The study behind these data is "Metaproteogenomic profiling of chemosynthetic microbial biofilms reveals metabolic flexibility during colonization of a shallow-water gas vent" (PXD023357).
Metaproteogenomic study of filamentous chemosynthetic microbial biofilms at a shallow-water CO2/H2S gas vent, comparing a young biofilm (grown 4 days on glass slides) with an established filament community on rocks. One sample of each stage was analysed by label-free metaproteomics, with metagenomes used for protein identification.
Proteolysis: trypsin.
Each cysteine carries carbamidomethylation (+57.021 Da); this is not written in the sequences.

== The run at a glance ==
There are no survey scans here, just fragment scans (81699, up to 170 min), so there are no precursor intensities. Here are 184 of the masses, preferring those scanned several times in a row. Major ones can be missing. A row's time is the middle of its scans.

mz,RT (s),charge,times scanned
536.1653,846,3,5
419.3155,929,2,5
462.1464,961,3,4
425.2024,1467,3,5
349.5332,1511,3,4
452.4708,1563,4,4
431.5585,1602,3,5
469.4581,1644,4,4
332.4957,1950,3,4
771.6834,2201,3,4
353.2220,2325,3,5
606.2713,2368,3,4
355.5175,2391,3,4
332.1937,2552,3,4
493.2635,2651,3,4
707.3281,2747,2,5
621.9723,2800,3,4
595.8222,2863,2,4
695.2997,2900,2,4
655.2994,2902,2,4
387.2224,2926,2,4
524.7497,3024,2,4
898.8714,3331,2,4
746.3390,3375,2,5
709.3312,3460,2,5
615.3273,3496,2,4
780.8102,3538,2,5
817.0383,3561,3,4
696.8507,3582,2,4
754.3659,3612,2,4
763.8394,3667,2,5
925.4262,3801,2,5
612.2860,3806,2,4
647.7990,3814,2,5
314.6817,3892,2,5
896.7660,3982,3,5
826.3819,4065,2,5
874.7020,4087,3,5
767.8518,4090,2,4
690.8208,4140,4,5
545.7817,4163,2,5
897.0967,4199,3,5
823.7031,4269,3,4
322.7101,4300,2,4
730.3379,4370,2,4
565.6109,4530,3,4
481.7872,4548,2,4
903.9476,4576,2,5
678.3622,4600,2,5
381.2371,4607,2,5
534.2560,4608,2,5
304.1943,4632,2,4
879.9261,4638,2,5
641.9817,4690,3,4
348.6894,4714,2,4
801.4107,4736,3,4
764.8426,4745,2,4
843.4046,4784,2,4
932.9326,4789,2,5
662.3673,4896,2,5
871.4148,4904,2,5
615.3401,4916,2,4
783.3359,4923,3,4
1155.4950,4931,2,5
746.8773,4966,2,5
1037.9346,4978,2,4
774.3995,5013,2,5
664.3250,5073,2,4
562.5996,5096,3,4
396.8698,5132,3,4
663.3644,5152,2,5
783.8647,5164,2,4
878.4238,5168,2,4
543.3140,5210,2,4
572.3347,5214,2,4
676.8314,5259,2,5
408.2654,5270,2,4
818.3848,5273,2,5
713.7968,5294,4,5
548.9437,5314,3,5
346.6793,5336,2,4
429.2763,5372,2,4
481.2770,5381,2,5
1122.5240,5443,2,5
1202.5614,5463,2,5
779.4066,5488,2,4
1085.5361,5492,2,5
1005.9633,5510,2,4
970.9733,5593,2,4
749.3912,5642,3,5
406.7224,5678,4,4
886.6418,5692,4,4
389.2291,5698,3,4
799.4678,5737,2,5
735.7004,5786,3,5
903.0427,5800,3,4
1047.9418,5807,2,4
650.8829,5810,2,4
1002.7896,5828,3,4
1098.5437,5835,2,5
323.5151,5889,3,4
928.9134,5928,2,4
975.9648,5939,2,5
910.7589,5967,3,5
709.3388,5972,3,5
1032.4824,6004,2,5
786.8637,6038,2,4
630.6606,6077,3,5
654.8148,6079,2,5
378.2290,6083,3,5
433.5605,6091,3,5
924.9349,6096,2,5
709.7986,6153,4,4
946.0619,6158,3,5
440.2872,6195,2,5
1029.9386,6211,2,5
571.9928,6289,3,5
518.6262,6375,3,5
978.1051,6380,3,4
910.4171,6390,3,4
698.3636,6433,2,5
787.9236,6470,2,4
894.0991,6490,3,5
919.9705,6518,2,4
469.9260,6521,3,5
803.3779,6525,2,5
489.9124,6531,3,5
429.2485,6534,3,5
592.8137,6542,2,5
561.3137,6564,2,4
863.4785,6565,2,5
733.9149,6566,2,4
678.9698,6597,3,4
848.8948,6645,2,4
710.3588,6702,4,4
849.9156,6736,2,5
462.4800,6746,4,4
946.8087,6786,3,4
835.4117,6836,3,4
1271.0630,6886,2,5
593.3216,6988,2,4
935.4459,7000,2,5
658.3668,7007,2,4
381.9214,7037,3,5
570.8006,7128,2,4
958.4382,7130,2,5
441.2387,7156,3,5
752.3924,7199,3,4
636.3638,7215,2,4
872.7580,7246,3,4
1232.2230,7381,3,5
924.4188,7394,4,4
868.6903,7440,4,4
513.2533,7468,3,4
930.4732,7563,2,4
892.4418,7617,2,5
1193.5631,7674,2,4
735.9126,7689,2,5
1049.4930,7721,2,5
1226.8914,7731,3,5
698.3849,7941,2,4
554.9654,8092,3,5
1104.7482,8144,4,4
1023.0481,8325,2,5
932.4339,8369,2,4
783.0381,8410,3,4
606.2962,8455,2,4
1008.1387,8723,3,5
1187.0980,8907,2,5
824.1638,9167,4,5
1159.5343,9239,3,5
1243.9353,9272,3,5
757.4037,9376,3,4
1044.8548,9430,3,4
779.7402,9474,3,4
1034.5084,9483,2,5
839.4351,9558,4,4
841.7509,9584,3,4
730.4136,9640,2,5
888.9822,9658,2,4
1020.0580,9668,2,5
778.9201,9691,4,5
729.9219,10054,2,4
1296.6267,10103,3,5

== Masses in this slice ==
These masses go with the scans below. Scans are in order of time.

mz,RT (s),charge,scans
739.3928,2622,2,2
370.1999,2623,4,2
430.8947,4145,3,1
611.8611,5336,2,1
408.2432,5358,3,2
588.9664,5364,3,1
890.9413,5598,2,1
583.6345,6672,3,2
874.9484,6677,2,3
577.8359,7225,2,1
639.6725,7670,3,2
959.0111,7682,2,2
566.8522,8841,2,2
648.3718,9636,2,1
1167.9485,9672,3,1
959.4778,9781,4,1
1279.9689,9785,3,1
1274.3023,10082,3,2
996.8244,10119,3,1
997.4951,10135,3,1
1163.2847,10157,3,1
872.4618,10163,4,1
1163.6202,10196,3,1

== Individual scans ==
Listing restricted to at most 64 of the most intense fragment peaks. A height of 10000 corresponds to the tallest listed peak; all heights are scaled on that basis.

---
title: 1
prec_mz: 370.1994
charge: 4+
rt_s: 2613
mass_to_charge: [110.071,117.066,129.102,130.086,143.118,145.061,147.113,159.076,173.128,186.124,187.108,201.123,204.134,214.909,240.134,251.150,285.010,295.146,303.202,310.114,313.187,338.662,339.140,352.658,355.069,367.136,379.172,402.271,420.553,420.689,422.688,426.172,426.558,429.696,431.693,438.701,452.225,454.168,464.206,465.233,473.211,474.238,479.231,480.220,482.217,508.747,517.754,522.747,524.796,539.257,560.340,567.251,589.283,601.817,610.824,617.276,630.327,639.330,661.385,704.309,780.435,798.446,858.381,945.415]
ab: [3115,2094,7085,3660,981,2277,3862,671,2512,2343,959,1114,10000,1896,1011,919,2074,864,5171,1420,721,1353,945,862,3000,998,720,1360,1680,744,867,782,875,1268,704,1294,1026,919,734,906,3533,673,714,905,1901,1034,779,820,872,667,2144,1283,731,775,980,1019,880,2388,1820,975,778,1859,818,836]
Assignments: 204.134 (y2) | 129.102 (y1-H2O) | 303.202 (y3) | 147.113 (y1) | 130.086 (y1-NH3) | 110.071 (imm H) | 173.128 (a2) | 639.330 (y13(2+)) | 186.124 (y2-H2O) | 145.061 (int(SG)) | 560.340 (y6) | 117.066 (int(SG-CO)) | 798.446 (y8) | 661.385 (y7) | 310.114 (int(GDH)) | 402.271 (y4) | 567.251 (b6) | 201.123 (b2) | 240.134 (b3-H2O) | 367.136 (int(GGDH)) | 610.824 (y12(2+)) | 187.108 (y2-NH3) | 251.150 (int(HL)) | 630.327 (y13-H2O(2+)) | 426.558 (y13(3+)) | 524.796 (y10(2+)) | 780.435 (y8-H2O) | 601.817 (y12-H2O(2+)) | 479.231 (b10-H2O(2+)) | 159.076 (int(TG)) | 539.257 (a6)
Sequences that fit:
#1 LSGGDHLHTGTVVGK: 99%

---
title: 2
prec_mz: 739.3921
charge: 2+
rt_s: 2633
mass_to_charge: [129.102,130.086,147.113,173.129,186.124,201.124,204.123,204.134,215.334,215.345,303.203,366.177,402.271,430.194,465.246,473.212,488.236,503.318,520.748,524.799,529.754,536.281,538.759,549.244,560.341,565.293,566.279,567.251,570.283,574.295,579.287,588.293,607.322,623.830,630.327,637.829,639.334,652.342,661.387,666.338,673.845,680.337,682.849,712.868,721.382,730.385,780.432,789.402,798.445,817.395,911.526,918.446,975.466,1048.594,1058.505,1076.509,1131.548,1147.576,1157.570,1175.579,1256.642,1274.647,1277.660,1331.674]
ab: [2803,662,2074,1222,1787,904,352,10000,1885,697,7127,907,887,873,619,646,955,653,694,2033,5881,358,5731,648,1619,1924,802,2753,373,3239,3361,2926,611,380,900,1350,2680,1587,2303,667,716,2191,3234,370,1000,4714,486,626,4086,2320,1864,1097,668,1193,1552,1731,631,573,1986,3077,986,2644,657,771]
Same neutral mass as scan 1, in a different charge state and at about the same time. Recurring here: scan 1's y2, y3, y4, y6, y7, y8, y10(2+) and y13(2+).
Assignments: 204.134 (y2) | 303.203 (y3) | 529.754 (b11-H2O(2+)) | 538.759 (b11(2+)) | 730.385 (prec-H2O(2+)) | 798.445 (y8) | 579.287 (b12-H2O(2+)) | 682.849 (y14(2+)) | 1175.579 (b12) | 588.293 (b12(2+)) | 129.102 (y1-H2O) | 567.251 (b6) | 639.334 (y13(2+)) | 1274.647 (b13) | 817.395 (b8) | 661.387 (y7) | 680.337 (b7) | 147.113 (y1) | 524.799 (y10(2+)) | 1157.570 (b12-H2O) | 911.526 (y9) | 186.124 (y2-H2O) | 1076.509 (b11) | 560.341 (y6) | 652.342 (a7) | 1058.505 (b11-H2O) | 637.829 (b13(2+)) | 173.129 (a2) | 1048.594 (y10) | 918.446 (b9) | 1256.642 (b13-H2O) | 488.236 (b10(2+)) | 366.177 (int(DHL)) | 201.124 (b2) | 630.327 (y13-H2O(2+)) | 402.271 (y4) | 430.194 (b5) | 1331.674 (b14) | 673.845 (y14-H2O(2+)) | 975.466 (b10) | 666.338 (b14(2+)) | 130.086 (y1-NH3) | 1277.660 (y13) | 503.318 (y5) | 549.244 (b6-H2O) | 789.402 (a8) | 780.432 (y8-H2O)
Sequences that fit:
#1 LSGGDHLHTGTVVGK: 99%

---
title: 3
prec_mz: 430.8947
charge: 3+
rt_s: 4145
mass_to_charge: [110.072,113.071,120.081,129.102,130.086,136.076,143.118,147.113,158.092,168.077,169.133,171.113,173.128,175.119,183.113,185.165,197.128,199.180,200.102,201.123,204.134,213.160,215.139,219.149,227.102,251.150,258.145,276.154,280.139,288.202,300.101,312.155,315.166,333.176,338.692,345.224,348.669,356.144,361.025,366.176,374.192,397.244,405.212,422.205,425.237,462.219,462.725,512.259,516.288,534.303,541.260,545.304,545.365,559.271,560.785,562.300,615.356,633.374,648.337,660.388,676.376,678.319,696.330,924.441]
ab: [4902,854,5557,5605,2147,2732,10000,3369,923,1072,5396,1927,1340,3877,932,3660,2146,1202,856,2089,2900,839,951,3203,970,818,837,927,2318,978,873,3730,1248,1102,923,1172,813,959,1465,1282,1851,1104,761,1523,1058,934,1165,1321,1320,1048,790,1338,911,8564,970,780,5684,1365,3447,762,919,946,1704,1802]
Assignments: 143.118 (a2) | 559.271 (y5) | 129.102 (y1-H2O) | 110.072 (imm H) | 312.155 (int(PVD)) | 147.113 (y1) | 204.134 (y2) | 280.139 (y5(2+)) | 130.086 (y1-NH3) | 171.113 (b2) | 374.192 (y10(3+)) | 924.441 (y8) | 696.330 (y6) | 512.259 (y9(2+)) | 366.176 (int(DIH)) | 315.166 (y3-H2O) | 462.725 (y8(2+)) | 333.176 (y3) | 425.237 (int(IPVD)) | 560.785 (y10(2+)) | 356.144 (int(PEE)) | 678.319 (y6-H2O) | 462.219 (y4) | 348.669 (y6(2+)) | 541.260 (y5-H2O) | 562.300 (int(PVDIH)) | 405.212 (y7(2+))
Sequences that fit:
#1 GIPVDIHPEEGK: 99%

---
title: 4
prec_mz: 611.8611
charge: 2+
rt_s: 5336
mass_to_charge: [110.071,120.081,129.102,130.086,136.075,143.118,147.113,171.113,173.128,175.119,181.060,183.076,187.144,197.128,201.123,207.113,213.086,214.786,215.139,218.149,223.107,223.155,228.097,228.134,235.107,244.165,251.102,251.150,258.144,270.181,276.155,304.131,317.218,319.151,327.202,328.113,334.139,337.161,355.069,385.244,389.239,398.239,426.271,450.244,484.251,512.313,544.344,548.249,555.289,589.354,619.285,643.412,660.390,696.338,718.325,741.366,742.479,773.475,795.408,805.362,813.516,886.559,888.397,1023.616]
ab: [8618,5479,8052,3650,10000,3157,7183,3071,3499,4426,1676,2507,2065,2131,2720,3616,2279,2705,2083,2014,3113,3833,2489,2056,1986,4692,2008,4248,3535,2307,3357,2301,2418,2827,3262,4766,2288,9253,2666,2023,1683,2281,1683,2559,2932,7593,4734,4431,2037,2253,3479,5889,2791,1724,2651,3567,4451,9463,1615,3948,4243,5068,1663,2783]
Assignments: 773.475 (y7) | 337.161 (b3) | 110.071 (imm H) | 129.102 (y1-H2O) | 512.313 (y9(2+)) | 147.113 (y1) | 886.559 (y8) | 130.086 (y1-NH3) | 258.144 (y2-H2O) | 276.155 (y2) | 319.151 (b3-H2O) | 660.390 (y6) | 1023.616 (y9) | 450.244 (b4) | 183.076 (b2-NH3) | 385.244 (int(IIGT)) | 389.239 (y3)
Sequences that fit:
#1 AQHIIGTLIEK: 99%

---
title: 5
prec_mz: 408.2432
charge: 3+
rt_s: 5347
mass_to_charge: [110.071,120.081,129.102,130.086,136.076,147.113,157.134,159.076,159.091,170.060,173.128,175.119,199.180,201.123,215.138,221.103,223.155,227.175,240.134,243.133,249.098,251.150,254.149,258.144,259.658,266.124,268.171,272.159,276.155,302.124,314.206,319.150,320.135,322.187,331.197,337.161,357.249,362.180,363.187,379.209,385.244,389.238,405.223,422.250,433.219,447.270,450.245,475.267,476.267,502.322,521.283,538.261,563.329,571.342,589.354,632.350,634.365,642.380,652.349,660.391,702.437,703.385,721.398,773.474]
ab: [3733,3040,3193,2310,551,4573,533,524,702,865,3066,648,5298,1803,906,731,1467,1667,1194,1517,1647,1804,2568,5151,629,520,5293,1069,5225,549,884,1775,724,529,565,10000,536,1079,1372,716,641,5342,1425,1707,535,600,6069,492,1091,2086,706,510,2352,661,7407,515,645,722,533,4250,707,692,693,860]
Same neutral mass as scan 4, at another charge and at about the same time. The peaks in common include that scan's b3, b4, y1, y2, y3, y6 and y7.
Assignments: 337.161 (b3) | 450.245 (b4) | 389.238 (y3) | 199.180 (int(II-CO)) | 276.155 (y2) | 258.144 (y2-H2O) | 147.113 (y1) | 660.391 (y6) | 110.071 (imm H) | 129.102 (y1-H2O) | 254.149 (int(IGT-H2O)) | 563.329 (b5) | 130.086 (y1-NH3) | 502.322 (y4) | 251.150 (int(HI)) | 319.150 (b3-H2O) | 422.250 (a4) | 227.175 (int(II)) | 243.133 (int(IE)) | 223.155 (int(HI-CO)) | 272.159 (int(IGT)) | 215.138 (int(TL)) | 773.474 (y7) | 320.135 (b3-NH3) | 642.380 (y6-H2O) | 379.209 (int(QHI)) | 721.398 (b7) | 703.385 (b7-H2O) | 385.244 (int(IIGT)) | 433.219 (b4-NH3) | 322.187 (y6-NH3(2+)) | 159.076 (int(GT)) | 266.124 (int(QH))
Sequences that fit:
#1 AQHIIGTLIEK: 99%

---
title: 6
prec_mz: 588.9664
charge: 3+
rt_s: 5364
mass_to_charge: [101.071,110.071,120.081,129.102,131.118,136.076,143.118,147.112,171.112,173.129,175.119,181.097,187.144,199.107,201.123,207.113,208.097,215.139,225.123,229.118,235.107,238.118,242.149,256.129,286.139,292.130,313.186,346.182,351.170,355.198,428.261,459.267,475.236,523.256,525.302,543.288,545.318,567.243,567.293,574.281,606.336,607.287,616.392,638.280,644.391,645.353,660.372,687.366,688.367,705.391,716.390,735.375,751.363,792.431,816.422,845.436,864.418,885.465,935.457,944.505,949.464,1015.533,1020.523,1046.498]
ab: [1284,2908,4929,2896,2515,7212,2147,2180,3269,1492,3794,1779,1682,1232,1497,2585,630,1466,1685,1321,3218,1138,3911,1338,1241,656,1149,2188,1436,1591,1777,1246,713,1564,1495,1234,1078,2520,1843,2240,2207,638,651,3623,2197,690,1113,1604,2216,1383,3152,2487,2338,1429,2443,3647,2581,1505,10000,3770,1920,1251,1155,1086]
Assignments: 136.076 (imm Y) | 638.280 (y6) | 129.102 (y1-H2O) | 567.243 (y5) | 816.422 (b8) | 751.363 (y7) | 574.281 (y6-CH4SO) | 688.367 (b7) | 147.112 (y1) | 949.464 (y9) | 687.366 (y7-CH4SO) | 355.198 (int(PSAV)) | 885.465 (y9-CH4SO) | 525.302 (b6) | 351.170 (y3) | 256.129 (int(PSA)) | 101.071 (imm Q) | 238.118 (int(PSA-H2O)) | 660.372 (a7) | 475.236 (y9(2+))
Sequences that fit:
#1 IPSAVGYQPTLASEM[Oxidation]GK: 98%

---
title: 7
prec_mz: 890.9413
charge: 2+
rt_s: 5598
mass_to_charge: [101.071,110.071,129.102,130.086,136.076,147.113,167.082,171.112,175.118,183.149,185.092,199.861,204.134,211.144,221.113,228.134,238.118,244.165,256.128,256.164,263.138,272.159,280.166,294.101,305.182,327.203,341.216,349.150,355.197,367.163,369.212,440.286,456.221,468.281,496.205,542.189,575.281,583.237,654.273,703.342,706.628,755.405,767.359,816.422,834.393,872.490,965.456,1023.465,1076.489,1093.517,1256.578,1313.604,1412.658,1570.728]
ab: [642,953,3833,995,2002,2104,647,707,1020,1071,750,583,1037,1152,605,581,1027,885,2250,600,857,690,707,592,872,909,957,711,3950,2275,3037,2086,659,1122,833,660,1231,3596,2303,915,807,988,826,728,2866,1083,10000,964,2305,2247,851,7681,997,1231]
Against scan 6, this peptide measures about 15.99 Da heavier. The peaks in common include that scan's b8 and y1. Shifted by that mass: scan 6's y3 to 367.163, y5 to 583.237, y6 to 654.273, y7 to 767.359, y9 to 965.456.
Assignments: 965.456 (y9) | 1313.604 (y12) | 355.197 (int(PSAV)) | 129.102 (y1-H2O) | 583.237 (y5) | 369.212 (b4) | 834.393 (y16(2+)) | 1076.489 (y10-NH3) | 654.273 (y6) | 367.163 (y3) | 256.128 (int(PSA)) | 1093.517 (y10) | 147.113 (y1) | 440.286 (a5) | 136.076 (imm Y) | 575.281 (int(PSAVGY)) | 1570.728 (y15) | 211.144 (b2) | 468.281 (b5) | 183.149 (a2) | 204.134 (y2) | 238.118 (int(PSA-H2O)) | 1412.658 (y13) | 130.086 (y1-NH3) | 341.216 (a4) | 1256.578 (y11) | 496.205 (y4) | 767.359 (y7) | 185.092 (int(PS)) | 816.422 (b8) | 349.150 (y3-H2O) | 280.166 (b3-H2O) | 171.112 (int(AV)) | 272.159 (int(LAS)) | 167.082 (int(PS-H2O)) | 101.071 (imm Q) | 228.134 (int(AVG))
Sequences that fit:
#1 IPSAVGYQPTLASEM[Dioxidation]GK: 90%

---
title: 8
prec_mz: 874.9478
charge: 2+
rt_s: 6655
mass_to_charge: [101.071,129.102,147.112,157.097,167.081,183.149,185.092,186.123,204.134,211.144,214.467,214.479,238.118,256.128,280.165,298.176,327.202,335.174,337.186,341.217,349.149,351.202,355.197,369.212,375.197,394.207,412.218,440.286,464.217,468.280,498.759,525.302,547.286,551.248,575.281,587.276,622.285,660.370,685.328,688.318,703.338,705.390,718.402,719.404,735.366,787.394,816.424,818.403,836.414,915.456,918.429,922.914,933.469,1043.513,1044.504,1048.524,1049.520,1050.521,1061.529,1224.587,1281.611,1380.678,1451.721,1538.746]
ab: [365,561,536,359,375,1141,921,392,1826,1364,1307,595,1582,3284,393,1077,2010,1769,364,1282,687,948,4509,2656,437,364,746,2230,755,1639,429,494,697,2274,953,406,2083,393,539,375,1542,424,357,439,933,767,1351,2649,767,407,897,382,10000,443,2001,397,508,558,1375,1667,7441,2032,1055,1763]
Compared with scan 6, the neutral mass is about 16.00 Da lighter. The peaks in common include that scan's b6, b8 and y1. Shifted by that mass: that scan's y3 to 335.174, y5 to 551.248, y6 to 622.285, y7 to 735.366, y9 to 933.469.
Assignments: 933.469 (y9) | 1281.611 (y12) | 355.197 (int(PSAV)) | 256.128 (int(PSA)) | 369.212 (b4) | 818.403 (y16(2+)) | 551.248 (y5) | 440.286 (a5) | 622.285 (y6) | 1380.678 (y13) | 1044.504 (y10-NH3) | 204.134 (y2) | 335.174 (y3) | 1538.746 (y15) | 1224.587 (y11) | 468.280 (b5) | 238.118 (int(PSA-H2O)) | 1061.529 (y10) | 211.144 (b2) | 816.424 (b8) | 341.217 (a4) | 183.149 (a2) | 298.176 (b3) | 1451.721 (y14) | 575.281 (int(PSAVGY)) | 351.202 (b4-H2O) | 735.366 (y7) | 185.092 (int(PS)) | 836.414 (y8) | 464.217 (y4) | 412.218 (int(PSAVG)) | 349.149 (int(GYQ)) | 129.102 (y1-H2O) | 147.112 (y1) | 525.302 (b6) | 1043.513 (y10-H2O) | 915.456 (y9-H2O) | 280.165 (b3-H2O) | 186.123 (y2-H2O) | 167.081 (int(PS-H2O)) | 101.071 (imm Q) | 157.097 (int(VG))
Sequences that fit:
#1 IPSAVGYQPTLASEMGK: 99%

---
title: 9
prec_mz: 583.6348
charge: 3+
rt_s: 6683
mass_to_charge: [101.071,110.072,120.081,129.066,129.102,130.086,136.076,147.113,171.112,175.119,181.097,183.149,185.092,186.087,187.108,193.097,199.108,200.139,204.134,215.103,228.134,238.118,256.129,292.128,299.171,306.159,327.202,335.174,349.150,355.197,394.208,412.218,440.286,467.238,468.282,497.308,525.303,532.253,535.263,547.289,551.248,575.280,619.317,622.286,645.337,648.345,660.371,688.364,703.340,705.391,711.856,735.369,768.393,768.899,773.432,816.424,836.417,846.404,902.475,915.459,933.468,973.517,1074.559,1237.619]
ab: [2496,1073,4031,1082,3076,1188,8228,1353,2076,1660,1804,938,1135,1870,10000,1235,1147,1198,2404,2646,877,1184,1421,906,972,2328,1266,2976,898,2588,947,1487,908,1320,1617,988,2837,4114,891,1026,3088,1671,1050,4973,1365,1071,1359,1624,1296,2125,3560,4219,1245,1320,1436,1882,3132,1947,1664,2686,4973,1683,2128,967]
The same neutral mass as scan 8, in a different charge state and at about the same time. The peaks in common include scan 8's y1, y2, y3, y5, y6, y7, y8 and y9.
Assignments: 187.108 (y2-NH3) | 136.076 (imm Y) | 622.286 (y6) | 933.468 (y9) | 735.369 (y7) | 836.417 (y8) | 551.248 (y5) | 129.102 (y1-H2O) | 335.174 (y3) | 525.303 (b6) | 915.459 (y9-H2O) | 355.197 (int(PSAV)) | 101.071 (imm Q) | 204.134 (y2) | 171.112 (int(AV)) | 816.424 (b8) | 181.097 (int(PT-H2O)) | 575.280 (int(PSAVGY)) | 688.364 (b7) | 468.282 (b5) | 412.218 (int(PSAVG)) | 256.129 (int(PSA)) | 660.371 (a7) | 147.113 (y1) | 467.238 (y9(2+)) | 130.086 (y1-NH3) | 238.118 (int(PSA-H2O)) | 199.108 (int(PT)) | 185.092 (int(PS)) | 497.308 (a6) | 183.149 (a2) | 440.286 (a5) | 292.128 (int(YQ)) | 349.150 (int(GYQ)) | 228.134 (int(AVG))
Sequences that fit:
#1 IPSAVGYQPTLASEMGK: 99%

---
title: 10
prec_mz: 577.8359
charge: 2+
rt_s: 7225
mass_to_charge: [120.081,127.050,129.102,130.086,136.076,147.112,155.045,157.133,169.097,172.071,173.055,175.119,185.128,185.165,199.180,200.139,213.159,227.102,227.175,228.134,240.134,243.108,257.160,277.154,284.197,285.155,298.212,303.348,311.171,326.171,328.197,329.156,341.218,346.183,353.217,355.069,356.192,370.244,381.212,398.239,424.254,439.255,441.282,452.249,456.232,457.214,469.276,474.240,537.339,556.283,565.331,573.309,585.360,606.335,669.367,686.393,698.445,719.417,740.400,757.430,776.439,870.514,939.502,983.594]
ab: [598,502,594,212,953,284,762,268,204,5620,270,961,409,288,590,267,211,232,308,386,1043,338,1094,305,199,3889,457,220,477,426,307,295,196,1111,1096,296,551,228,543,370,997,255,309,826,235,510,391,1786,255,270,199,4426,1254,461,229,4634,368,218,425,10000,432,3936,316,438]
Assignments: 757.430 (y7) | 172.071 (b2) | 686.393 (y6) | 573.309 (y5) | 870.514 (y8) | 285.155 (b3) | 474.240 (y4) | 346.183 (y3) | 257.160 (a3) | 175.119 (y1) | 452.249 (b5-NH3) | 155.045 (b2-NH3) | 199.180 (int(LL-CO)) | 381.212 (b4-NH3) | 457.214 (y4-NH3) | 298.212 (int(LLA)) | 983.594 (y9) | 740.400 (y7-NH3) | 185.128 (int(LA)) | 469.276 (b5) | 228.134 (int(NL)) | 398.239 (b4) | 441.282 (a5) | 227.175 (int(LL)) | 329.156 (y3-NH3) | 185.165 (int(IV-CO)) | 556.283 (y5-NH3) | 157.133 (int(LA-CO)) | 200.139 (int(NL-CO)) | 456.232 (y4-H2O) | 669.367 (y6-NH3) | 370.244 (a4) | 213.159 (int(IV)) | 284.197 (int(AIV)) | 565.331 (b6-NH3) | 341.218 (int(NLL))
Sequences that fit:
#1 GNLLAIVQGNR: 99%

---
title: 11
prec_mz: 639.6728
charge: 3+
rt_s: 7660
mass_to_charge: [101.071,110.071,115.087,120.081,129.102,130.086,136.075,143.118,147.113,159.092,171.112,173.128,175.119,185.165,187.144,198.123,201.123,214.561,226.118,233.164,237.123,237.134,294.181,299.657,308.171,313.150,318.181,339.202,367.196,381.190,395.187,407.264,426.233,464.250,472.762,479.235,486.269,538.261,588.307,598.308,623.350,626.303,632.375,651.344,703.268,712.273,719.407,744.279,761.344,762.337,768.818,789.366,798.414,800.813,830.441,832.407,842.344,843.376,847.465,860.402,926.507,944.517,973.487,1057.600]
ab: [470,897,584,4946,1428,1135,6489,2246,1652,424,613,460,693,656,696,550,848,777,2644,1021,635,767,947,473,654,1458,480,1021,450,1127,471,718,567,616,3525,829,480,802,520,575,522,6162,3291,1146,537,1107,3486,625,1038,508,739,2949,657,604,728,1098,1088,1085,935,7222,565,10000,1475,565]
Assignments: 944.517 (y8) | 860.402 (b8) | 136.075 (imm Y) | 626.303 (b6) | 120.081 (imm F) | 472.762 (y8(2+)) | 719.407 (y6) | 632.375 (y5) | 789.366 (b7) | 226.118 (int(PQ)) | 147.113 (y1) | 973.487 (b9) | 313.150 (int(PQS)) | 129.102 (y1-H2O) | 651.344 (int(PQSPQL)) | 130.086 (y1-NH3) | 832.407 (a8) | 843.376 (b8-NH3) | 339.202 (int(LPQ)) | 294.181 (y2) | 847.465 (y7) | 110.071 (imm H) | 479.235 (b5) | 538.261 (int(PQSPQ)) | 237.134 (b2) | 830.441 (y7-NH3) | 407.264 (y3) | 464.250 (y8-NH3(2+)) | 598.308 (a6) | 426.233 (int(LPQS)) | 926.507 (y8-H2O) | 1057.600 (y9) | 198.123 (int(PQ-CO)) | 486.269 (int(PQLF)) | 395.187 (b7(2+)) | 101.071 (imm Q)
Sequences that fit:
#1 VHGGQFYALPQSPQLFK: 99%

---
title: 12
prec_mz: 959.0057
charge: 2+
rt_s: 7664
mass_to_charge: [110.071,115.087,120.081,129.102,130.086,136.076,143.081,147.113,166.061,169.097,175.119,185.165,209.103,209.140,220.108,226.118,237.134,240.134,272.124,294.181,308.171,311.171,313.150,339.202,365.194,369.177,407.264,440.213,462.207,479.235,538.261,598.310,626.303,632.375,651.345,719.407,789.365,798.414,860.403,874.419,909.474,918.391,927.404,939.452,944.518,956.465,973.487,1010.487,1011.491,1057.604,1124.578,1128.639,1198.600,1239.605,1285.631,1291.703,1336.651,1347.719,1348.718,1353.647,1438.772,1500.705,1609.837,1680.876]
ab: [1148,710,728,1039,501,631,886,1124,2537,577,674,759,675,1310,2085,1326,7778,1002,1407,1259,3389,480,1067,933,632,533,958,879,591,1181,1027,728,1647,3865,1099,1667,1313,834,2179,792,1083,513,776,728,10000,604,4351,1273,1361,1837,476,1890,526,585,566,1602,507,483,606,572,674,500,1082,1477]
Same neutral mass as scan 11, in a different charge state and at about the same time. Recurring here: that scan's b9, y1, y2, y3, y5, y6, y8 and y9.
Assignments: 944.518 (y8) | 237.134 (b2) | 973.487 (b9) | 632.375 (y5) | 860.403 (b8) | 1128.639 (y10) | 1057.604 (y9) | 719.407 (y6) | 626.303 (b6) | 1291.703 (y11) | 1680.876 (y15) | 226.118 (int(PQ)) | 789.365 (b7) | 209.140 (a2) | 294.181 (y2) | 479.235 (b5) | 110.071 (imm H) | 147.113 (y1) | 651.345 (int(PQSPQL)) | 909.474 (y16(2+)) | 313.150 (int(PQS)) | 129.102 (y1-H2O) | 538.261 (int(PQSPQ)) | 407.264 (y3) | 339.202 (int(LPQ)) | 120.081 (imm F) | 598.310 (a6) | 1438.772 (y12) | 136.076 (imm Y) | 956.465 (b9-NH3) | 462.207 (b5-NH3) | 1285.631 (b12) | 1198.600 (b11) | 130.086 (y1-NH3)
Sequences that fit:
#1 VHGGQFYALPQSPQLFK: 99%

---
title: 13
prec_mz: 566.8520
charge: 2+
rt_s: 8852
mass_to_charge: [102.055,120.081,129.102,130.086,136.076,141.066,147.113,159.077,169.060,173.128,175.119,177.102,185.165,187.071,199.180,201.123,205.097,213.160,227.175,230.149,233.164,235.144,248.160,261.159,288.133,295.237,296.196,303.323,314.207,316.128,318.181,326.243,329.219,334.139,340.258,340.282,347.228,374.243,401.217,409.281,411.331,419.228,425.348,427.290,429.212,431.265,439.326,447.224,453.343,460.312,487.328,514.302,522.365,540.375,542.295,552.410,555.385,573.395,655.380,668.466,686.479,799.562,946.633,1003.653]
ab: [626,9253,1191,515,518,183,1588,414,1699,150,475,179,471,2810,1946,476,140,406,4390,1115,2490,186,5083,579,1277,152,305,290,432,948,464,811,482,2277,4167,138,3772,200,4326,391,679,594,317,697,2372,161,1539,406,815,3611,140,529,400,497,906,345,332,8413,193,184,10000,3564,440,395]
Assignments: 686.479 (y6) | 120.081 (imm F) | 573.395 (y5) | 248.160 (y2) | 227.175 (int(IL)) | 340.258 (int(ILL)) | 347.228 (y3) | 460.312 (y4) | 799.562 (y7) | 187.071 (b2) | 233.164 (int(FI-CO)) | 429.212 (b4-H2O) | 334.139 (b3) | 199.180 (int(IL-CO)) | 169.060 (b2-H2O) | 147.113 (y1) | 439.326 (int(LLLV)) | 129.102 (y1-H2O) | 230.149 (y2-H2O) | 316.128 (b3-H2O) | 542.295 (b5-H2O) | 453.343 (int(ILLL)) | 326.243 (int(LLV)) | 427.290 (int(LLVT)) | 102.055 (a1) | 419.228 (a4) | 261.159 (int(FI)) | 130.086 (y1-NH3) | 329.219 (y3-H2O) | 201.123 (int(VT)) | 185.165 (int(LV-CO)) | 318.181 (int(GFI)) | 946.633 (y8) | 314.207 (int(LVT)) | 159.077 (a2) | 447.224 (b4) | 213.160 (int(LV)) | 1003.653 (y9) | 555.385 (y5-H2O) | 296.196 (int(LVT-H2O)) | 374.243 (int(FIL)) | 655.380 (b6-H2O) | 668.466 (y6-H2O) | 177.102 (int(GF-CO)) | 431.265 (int(GFIL)) | 173.128 (int(VT-CO)) | 487.328 (int(FILL)) | 205.097 (int(GF))
Sequences that fit:
#1 EGFILLLVTK: 99%

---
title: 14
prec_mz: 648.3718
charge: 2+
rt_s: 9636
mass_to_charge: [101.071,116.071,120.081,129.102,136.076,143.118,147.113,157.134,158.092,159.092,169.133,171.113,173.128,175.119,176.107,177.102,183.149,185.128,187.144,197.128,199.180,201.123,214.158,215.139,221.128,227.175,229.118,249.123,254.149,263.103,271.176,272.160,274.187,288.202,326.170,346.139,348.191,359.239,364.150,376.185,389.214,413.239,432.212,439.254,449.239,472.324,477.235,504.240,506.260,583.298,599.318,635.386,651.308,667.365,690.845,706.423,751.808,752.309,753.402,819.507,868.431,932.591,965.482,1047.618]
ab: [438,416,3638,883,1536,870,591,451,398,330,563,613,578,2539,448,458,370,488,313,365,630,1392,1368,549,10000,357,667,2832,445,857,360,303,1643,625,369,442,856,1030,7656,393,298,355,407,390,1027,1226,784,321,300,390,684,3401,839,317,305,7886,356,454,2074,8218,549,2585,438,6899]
Assignments: 221.128 (a2) | 819.507 (y7) | 706.423 (y6) | 364.150 (b3) | 1047.618 (y9) | 120.081 (imm F) | 635.386 (y5) | 249.123 (b2) | 932.591 (y8) | 175.119 (y1) | 136.076 (imm Y) | 201.123 (int(DI-CO)) | 472.324 (y4) | 359.239 (y3) | 449.239 (a4) | 263.103 (int(FD)) | 348.191 (int(LAY)) | 477.235 (b4) | 229.118 (int(DI)) | 199.180 (int(IL-CO)) | 288.202 (y2) | 185.128 (int(LA)) | 157.134 (int(LA-CO)) | 346.139 (b3-H2O) | 158.092 (y1-NH3) | 376.185 (int(FDI)) | 271.176 (y2-NH3) | 227.175 (int(IL)) | 413.239 (int(DILA))
Sequences that fit:
#1 TFDILAYLALR: 99%

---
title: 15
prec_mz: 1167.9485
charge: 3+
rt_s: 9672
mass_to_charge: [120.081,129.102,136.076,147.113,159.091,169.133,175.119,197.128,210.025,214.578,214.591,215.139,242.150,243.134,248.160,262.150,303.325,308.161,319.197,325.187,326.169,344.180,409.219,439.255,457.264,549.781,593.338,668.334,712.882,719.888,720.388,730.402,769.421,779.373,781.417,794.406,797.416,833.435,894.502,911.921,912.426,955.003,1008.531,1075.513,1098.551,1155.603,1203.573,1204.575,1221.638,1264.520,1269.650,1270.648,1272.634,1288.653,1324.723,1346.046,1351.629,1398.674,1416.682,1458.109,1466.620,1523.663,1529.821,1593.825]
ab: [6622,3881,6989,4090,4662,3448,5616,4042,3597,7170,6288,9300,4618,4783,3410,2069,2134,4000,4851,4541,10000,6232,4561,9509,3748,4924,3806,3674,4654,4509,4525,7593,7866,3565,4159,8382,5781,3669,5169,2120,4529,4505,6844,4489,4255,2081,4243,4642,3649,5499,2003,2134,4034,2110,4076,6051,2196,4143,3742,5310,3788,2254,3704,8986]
Assignments: 1593.825 (y15) | 794.406 (y8) | 769.421 (b14(2+)) | 730.402 (y8-CH4SO) | 1008.531 (y10) | 120.081 (imm F) | 797.416 (y15(2+)) | 894.502 (b8) | 549.781 (b10(2+)) | 319.197 (y3) | 159.091 (imm W) | 325.187 (int(PVQ)) | 720.388 (b13(2+) isotope) | 719.888 (b13(2+)) | 955.003 (b17(2+)) | 1098.551 (b10) | 781.417 (b7) | 147.113 (y1) | 1324.723 (b12) | 129.102 (y1-H2O) | 1529.821 (y15-CH4SO) | 668.334 (b6) | 248.160 (y2) | 1270.648 (y12 isotope) | 1155.603 (y11) | 1269.650 (y12)
Sequences that fit:
#1 LPGRDELLGM[Oxidation]LLNVWNAPVQNFTIGM[Oxidation]SALATK: 90%

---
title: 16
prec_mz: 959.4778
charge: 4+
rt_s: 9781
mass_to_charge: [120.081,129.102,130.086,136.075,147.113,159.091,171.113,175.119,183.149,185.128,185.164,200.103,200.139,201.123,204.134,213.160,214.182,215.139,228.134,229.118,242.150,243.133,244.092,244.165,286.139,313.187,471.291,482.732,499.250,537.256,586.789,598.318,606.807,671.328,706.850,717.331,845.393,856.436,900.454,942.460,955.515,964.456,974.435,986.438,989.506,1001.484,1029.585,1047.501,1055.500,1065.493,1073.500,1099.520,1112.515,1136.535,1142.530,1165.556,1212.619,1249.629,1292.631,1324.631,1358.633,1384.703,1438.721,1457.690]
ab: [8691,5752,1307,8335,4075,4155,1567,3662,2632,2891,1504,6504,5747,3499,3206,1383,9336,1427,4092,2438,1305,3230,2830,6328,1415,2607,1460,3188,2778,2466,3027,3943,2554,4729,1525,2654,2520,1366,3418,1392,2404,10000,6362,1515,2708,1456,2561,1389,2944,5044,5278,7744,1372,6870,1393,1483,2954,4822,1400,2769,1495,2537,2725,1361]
Assignments: 964.456 (y9) | 120.081 (imm F) | 1099.520 (b12) | 1136.535 (y11) | 200.103 (b3) | 129.102 (y1-H2O) | 1065.493 (y10) | 1249.629 (y12) | 147.113 (y1) | 598.318 (b7) | 201.123 (y4-NH3(2+)) | 900.454 (y9-CH4SO) | 204.134 (y2) | 482.732 (y9(2+)) | 1212.619 (b13) | 244.092 (int(GAD)) | 499.250 (b6) | 313.187 (int(AIQ)) | 986.438 (b11) | 1047.501 (y10-H2O) | 130.086 (y1-NH3)
Sequences that fit:
#1 AAGADLVGSDELIEAIQAGNIDFDTVIATPNM[Oxidation]MGTLGK: 30%
#2 AAGADIVGSDELIEAIQAGNIDFDTVIATPNM[Oxidation]MGTLGK: 30%
#3 AAGADLVGSDELIEAIQAGNIDFDTVIATPNMM[Oxidation]GTLGK: 30%

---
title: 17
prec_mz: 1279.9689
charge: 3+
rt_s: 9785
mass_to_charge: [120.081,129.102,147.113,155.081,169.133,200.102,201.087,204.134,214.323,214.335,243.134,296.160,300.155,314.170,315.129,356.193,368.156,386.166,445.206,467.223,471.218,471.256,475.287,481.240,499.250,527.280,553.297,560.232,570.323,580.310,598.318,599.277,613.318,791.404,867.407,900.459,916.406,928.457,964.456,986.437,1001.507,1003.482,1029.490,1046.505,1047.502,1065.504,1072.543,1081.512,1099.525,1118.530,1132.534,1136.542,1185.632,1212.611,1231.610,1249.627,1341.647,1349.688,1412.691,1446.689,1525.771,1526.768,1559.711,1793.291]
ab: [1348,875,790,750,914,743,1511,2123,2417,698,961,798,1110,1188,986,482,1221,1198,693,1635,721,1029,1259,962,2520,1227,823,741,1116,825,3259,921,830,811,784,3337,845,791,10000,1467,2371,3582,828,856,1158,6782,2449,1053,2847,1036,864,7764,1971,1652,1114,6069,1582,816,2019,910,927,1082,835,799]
Assignments: 964.456 (y9) | 1136.542 (y11) | 1065.504 (y10) | 1249.627 (y12) | 900.459 (y9-CH4SO) | 598.318 (b7) | 1099.525 (b12) | 499.250 (b6) | 1072.543 (y11-CH4SO) | 1001.507 (y10-CH4SO) | 204.134 (y2) | 1412.691 (b15) | 1185.632 (y12-CH4SO) | 1212.611 (b13) | 1341.647 (b14) | 201.087 (int(EA)) | 986.437 (b11) | 120.081 (imm F) | 475.287 (y5) | 368.156 (b5-H2O) | 386.166 (b5) | 314.170 (int(IEA)) | 1047.502 (y10-H2O) | 570.323 (a7) | 1231.610 (y12-H2O) | 300.155 (int(ADL)) | 1526.768 (b16 isotope) | 1081.512 (b12-H2O) | 1118.530 (y11-H2O) | 471.256 (a6) | 315.129 (int(AGAD)) | 481.240 (b6-H2O) | 243.134 (int(EL)) | 1525.771 (b16) | 129.102 (y1-H2O) | 580.310 (b7-H2O) | 296.160 (int(IEA-H2O)) | 147.113 (y1) | 867.407 (y8) | 200.102 (b3) | 356.193 (int(AGNI))
Sequences that fit:
#1 AAGADLVGSDELIEAIQAGNIDFDTVIATPNMM[Oxidation]GTLGK with an M+3 precursor: 30%
#2 AAGADIVGSDELIEAIQAGNIDFDTVIATPNMM[Oxidation]GTLGK with an M+3 precursor: 30%
#3 AAGADLVGSDELIEAIQAGNIDFDTVIATPNM[Oxidation]MGTLGK with an M+3 precursor: 25%

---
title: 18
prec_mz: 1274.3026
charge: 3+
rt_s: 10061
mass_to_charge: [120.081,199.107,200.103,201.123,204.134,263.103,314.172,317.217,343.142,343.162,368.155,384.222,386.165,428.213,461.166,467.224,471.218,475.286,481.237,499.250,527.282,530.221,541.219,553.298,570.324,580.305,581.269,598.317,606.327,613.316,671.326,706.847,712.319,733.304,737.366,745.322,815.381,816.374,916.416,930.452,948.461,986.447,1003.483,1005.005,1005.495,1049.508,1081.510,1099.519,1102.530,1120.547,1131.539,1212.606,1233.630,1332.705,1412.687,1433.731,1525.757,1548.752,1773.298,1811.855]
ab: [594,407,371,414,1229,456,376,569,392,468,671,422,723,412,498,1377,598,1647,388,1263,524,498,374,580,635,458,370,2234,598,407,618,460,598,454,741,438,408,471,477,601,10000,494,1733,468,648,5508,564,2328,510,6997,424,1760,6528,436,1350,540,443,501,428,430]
Assignments: 948.461 (y9) | 1120.547 (y11) | 1233.630 (y12) | 1049.508 (y10) | 1099.519 (b12) | 598.317 (b7) | 1212.606 (b13) | 475.286 (y5) | 1412.687 (b15) | 499.250 (b6) | 204.134 (y2) | 737.366 (y7) | 386.165 (b5) | 368.155 (b5-H2O) | 570.324 (a7) | 930.452 (y9-H2O) | 606.327 (y6) | 120.081 (imm F) | 317.217 (y3) | 1081.510 (b12-H2O) | 1433.731 (y14) | 1102.530 (y11-H2O) | 986.447 (b11) | 343.162 (int(NID)) | 580.305 (b7-H2O) | 263.103 (int(DF)) | 1525.757 (b16) | 1332.705 (y13) | 384.222 (int(AIQA)) | 201.123 (y4-NH3(2+)) | 199.107 (int(TP)) | 343.142 (int(PNM)) | 481.237 (b6-H2O) | 314.172 (int(IEA)) | 200.103 (b3)
Sequences that fit:
#1 AAGADLVGSDELIEAIQAGNIDFDTVIATPNMMGTLGK with an M+2 precursor: 50%
#2 AAGADIVGSDELIEAIQAGNIDFDTVIATPNMMGTLGK with an M+2 precursor: 50%

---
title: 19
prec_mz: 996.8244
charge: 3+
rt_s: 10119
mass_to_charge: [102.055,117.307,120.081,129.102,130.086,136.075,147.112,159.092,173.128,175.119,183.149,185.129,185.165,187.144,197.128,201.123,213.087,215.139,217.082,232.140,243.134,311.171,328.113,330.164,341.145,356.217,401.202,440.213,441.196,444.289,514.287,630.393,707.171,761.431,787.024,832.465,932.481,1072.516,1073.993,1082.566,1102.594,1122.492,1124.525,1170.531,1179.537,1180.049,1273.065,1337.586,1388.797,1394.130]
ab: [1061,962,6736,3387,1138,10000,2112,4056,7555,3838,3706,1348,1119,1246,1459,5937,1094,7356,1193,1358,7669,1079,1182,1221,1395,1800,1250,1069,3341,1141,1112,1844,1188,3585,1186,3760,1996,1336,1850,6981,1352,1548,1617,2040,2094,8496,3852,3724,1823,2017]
Assignments: 136.075 (imm Y) | 243.134 (b2) | 215.139 (a2) | 1082.566 (y10) | 175.119 (y1) | 832.465 (y8) | 761.431 (y7) | 630.393 (y6) | 356.217 (b3) | 232.140 (y2) | 330.164 (int(SLE)) | 444.289 (y4) | 102.055 (a1)
Sequences that fit:
#1 EILPISLEDEM[Oxidation]QQ[Deamidated]SYLSYAMSVIVGR: 45%
#2 EILPISLEDEM[Oxidation]Q[Deamidated]QSYLSYAMSVIVGR: 45%
#3 none of these: 10%

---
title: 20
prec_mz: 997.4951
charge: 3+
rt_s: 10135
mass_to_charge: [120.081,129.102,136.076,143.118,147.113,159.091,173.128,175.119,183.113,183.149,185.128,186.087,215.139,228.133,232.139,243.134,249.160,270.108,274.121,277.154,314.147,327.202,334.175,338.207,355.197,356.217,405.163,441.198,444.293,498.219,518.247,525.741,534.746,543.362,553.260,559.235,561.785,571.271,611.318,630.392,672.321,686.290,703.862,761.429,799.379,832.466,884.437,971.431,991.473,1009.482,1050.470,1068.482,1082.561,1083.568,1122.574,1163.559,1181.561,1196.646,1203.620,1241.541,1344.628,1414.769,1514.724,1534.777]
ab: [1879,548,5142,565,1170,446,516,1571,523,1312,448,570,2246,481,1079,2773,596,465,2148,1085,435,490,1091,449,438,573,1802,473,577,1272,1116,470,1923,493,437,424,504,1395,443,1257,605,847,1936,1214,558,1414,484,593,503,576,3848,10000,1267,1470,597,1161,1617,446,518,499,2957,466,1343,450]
Assignments: 136.076 (imm Y) | 243.134 (b2) | 215.139 (a2) | 175.119 (y1) | 1083.568 (y10 isotope) | 832.466 (y8) | 1082.561 (y10) | 630.392 (y6) | 761.429 (y7) | 232.139 (y2) | 444.293 (y4) | 356.217 (b3) | 543.362 (y5) | 338.207 (b3-H2O)
Sequences that fit:
#1 EILPISLEDEM[Oxidation]Q[Deamidated]QSYLSYAMSVIVGR with an M+2 precursor: 35%
#2 EILPISLEDEM[Oxidation]QQ[Deamidated]SYLSYAMSVIVGR with an M+2 precursor: 35%
#3 EILPISLEDEM[Oxidation]QQSYLSYAMSVIVGR with an M+3 precursor: 20%

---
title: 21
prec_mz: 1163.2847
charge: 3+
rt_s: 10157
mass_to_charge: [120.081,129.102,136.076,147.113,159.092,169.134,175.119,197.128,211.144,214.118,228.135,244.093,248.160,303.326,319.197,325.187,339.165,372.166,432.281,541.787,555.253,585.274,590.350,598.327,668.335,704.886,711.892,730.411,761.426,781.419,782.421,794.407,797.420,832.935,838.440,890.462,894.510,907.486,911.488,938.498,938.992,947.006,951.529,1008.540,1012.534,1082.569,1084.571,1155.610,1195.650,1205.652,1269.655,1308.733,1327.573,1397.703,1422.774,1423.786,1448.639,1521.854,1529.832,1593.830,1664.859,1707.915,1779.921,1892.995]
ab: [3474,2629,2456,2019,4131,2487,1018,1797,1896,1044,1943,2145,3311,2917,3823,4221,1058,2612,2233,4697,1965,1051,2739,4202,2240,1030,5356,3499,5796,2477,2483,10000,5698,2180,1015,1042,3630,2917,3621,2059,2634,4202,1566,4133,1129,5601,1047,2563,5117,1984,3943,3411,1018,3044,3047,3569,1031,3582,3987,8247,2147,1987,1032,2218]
Assignments: 794.407 (y8) | 1593.830 (y15) | 761.426 (b14(2+)) | 797.420 (y15(2+)) | 1082.569 (b10) | 711.892 (b13(2+)) | 1195.650 (b11) | 541.787 (b10(2+)) | 325.187 (int(PVQ)) | 598.327 (b11(2+)) | 947.006 (b17(2+)) | 1008.540 (y10) | 159.092 (imm W) | 1529.832 (y15-CH4SO) | 1269.655 (y12) | 319.197 (y3) | 894.510 (b8) | 911.488 (b16(2+)) | 1521.854 (b14) | 1423.786 (b13 isotope) | 730.411 (y8-CH4SO) | 120.081 (imm F) | 1308.733 (b12) | 248.160 (y2) | 1422.774 (b13) | 1397.703 (y13) | 907.486 (y9) | 590.350 (y6) | 938.992 (b17-NH3(2+) isotope) | 129.102 (y1-H2O) | 372.166 (int(WNA)) | 1155.610 (y11) | 169.134 (int(PV-CO)) | 782.421 (b7 isotope) | 781.419 (b7) | 668.335 (b6) | 432.281 (y4) | 1892.995 (b17) | 832.935 (y16(2+)) | 1664.859 (y16) | 938.498 (b17-NH3(2+)) | 147.113 (y1) | 1707.915 (b15) | 1205.652 (y12-CH4SO) | 555.253 (int(PGRDE)) | 228.135 (int(LN)) | 211.144 (b2) | 197.128 (int(PV)) | 951.529 (b9) | 214.118 (int(NV)) | 890.462 (y9-NH3)
Sequences that fit:
#1 LPGRDELLGMLLNVWNAPVQNFTIGM[Oxidation]SALATK with an M+2 precursor: 99%

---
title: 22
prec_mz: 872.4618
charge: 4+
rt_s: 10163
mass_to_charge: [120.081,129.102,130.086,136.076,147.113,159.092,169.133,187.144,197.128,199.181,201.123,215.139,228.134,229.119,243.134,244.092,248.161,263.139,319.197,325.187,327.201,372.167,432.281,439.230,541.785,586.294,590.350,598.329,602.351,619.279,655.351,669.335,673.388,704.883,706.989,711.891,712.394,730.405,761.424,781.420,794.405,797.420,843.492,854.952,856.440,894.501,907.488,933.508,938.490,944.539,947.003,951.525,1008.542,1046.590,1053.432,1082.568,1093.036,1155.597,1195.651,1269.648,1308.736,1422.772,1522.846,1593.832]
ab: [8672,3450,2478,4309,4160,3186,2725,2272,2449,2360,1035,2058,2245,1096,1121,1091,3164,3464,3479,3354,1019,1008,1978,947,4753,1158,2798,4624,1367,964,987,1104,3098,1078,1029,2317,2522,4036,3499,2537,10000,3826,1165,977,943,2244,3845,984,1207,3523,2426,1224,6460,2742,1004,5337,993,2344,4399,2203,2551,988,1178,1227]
Assignments: 794.405 (y8) | 120.081 (imm F) | 1008.542 (y10) | 1082.568 (b10) | 541.785 (b10(2+)) | 598.329 (b11(2+)) | 1195.651 (b11) | 147.113 (y1) | 730.405 (y8-CH4SO) | 907.488 (y9) | 797.420 (y15(2+)) | 944.539 (y10-CH4SO) | 761.424 (b14(2+)) | 319.197 (y3) | 129.102 (y1-H2O) | 325.187 (int(PVQ)) | 159.092 (imm W) | 248.161 (y2) | 673.388 (y7-CH4SO) | 590.350 (y6) | 169.133 (int(PV-CO)) | 1308.736 (b12) | 781.420 (b7) | 712.394 (b13(2+) isotope) | 130.086 (y1-NH3) | 197.128 (int(PV)) | 947.003 (b17(2+)) | 1155.597 (y11) | 711.891 (b13(2+)) | 187.144 (int(TI-CO)) | 228.134 (int(LN)) | 894.501 (b8) | 1269.648 (y12) | 215.139 (int(TI)) | 432.281 (y4) | 1593.832 (y15) | 951.525 (b9) | 938.490 (b17-NH3(2+)) | 843.492 (y9-CH4SO) | 586.294 (int(PVQNF)) | 243.134 (int(EL)) | 327.201 (int(LNV)) | 372.167 (int(WNA)) | 1422.772 (b13) | 933.508 (b9-H2O) | 439.230 (int(PVQN))
Sequences that fit:
#1 LPGRDELLGMLLNVWNAPVQNFTIGM[Oxidation]SALATK with an M+1 precursor: 98%

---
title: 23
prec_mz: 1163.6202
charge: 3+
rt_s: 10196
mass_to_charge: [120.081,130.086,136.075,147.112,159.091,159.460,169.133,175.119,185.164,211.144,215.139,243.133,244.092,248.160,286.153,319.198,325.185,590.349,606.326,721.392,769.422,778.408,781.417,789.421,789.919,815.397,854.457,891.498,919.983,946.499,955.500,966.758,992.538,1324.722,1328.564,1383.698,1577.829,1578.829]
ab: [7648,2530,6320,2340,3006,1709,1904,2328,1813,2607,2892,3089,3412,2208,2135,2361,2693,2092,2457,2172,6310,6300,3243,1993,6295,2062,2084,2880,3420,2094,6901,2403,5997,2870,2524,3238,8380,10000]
Assignments: 1578.829 (y15 isotope) | 1577.829 (y15) | 120.081 (imm F) | 769.422 (b14(2+)) | 778.408 (y8) | 789.919 (y15(2+) isotope) | 992.538 (y10) | 781.417 (b7) | 243.133 (int(EL)) | 159.091 (imm W) | 215.139 (int(TI)) | 891.498 (y9) | 1324.722 (b12) | 325.185 (int(PVQ)) | 211.144 (b2) | 130.086 (y1-NH3) | 606.326 (b11(2+)) | 319.198 (y3) | 147.112 (y1) | 248.160 (y2) | 721.392 (y7) | 286.153 (int(VW)) | 946.499 (b17-NH3(2+)) | 590.349 (y6) | 789.421 (y15(2+))
Sequences that fit:
#1 LPGRDELLGM[Oxidation]LLNVWNAPVQNFTIGMSALATK with an M+3 precursor: 70%
#2 LPGRDELLGM[Oxidation]LLNVWN[Deamidated]APVQNFTIGMSALATK with an M+2 precursor: 20%
#3 none of these: 10%

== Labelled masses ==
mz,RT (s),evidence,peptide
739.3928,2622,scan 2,LSGGDHLHTGTVVGK
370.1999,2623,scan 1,LSGGDHLHTGTVVGK
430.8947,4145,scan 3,GIPVDIHPEEGK
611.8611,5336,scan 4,AQHIIGTLIEK
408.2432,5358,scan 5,AQHIIGTLIEK
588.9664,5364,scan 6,IPSAVGYQPTLASEM[Oxidation]GK
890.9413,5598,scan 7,IPSAVGYQPTLASEM[Dioxidation]GK
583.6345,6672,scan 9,IPSAVGYQPTLASEMGK
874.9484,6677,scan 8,IPSAVGYQPTLASEMGK
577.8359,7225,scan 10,GNLLAIVQGNR
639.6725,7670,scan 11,VHGGQFYALPQSPQLFK
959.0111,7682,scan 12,VHGGQFYALPQSPQLFK
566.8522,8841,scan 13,EGFILLLVTK
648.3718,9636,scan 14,TFDILAYLALR
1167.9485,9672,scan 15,LPGRDELLGM[Oxidation]LLNVWNAPVQNFTIGM[Oxidation]SALATK
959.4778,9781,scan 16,AAGADLVGSDELIEAIQAGNIDFDTVIATPNM[Oxidation]MGTLGK (site uncertain)
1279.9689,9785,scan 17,AAGADLVGSDELIEAIQAGNIDFDTVIATPNMM[Oxidation]GTLGK with an M+3 precursor (site uncertain)
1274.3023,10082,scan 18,AAGADLVGSDELIEAIQAGNIDFDTVIATPNMMGTLGK with an M+2 precursor (I or L uncertain)
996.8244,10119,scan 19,EILPISLEDEM[Oxidation]QQ[Deamidated]SYLSYAMSVIVGR (uncertain)
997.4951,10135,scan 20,EILPISLEDEM[Oxidation]Q[Deamidated]QSYLSYAMSVIVGR with an M+2 precursor (uncertain)
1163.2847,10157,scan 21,LPGRDELLGMLLNVWNAPVQNFTIGM[Oxidation]SALATK with an M+2 precursor
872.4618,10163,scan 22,LPGRDELLGMLLNVWNAPVQNFTIGM[Oxidation]SALATK with an M+1 precursor
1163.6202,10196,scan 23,LPGRDELLGM[Oxidation]LLNVWNAPVQNFTIGMSALATK with an M+3 precursor (uncertain)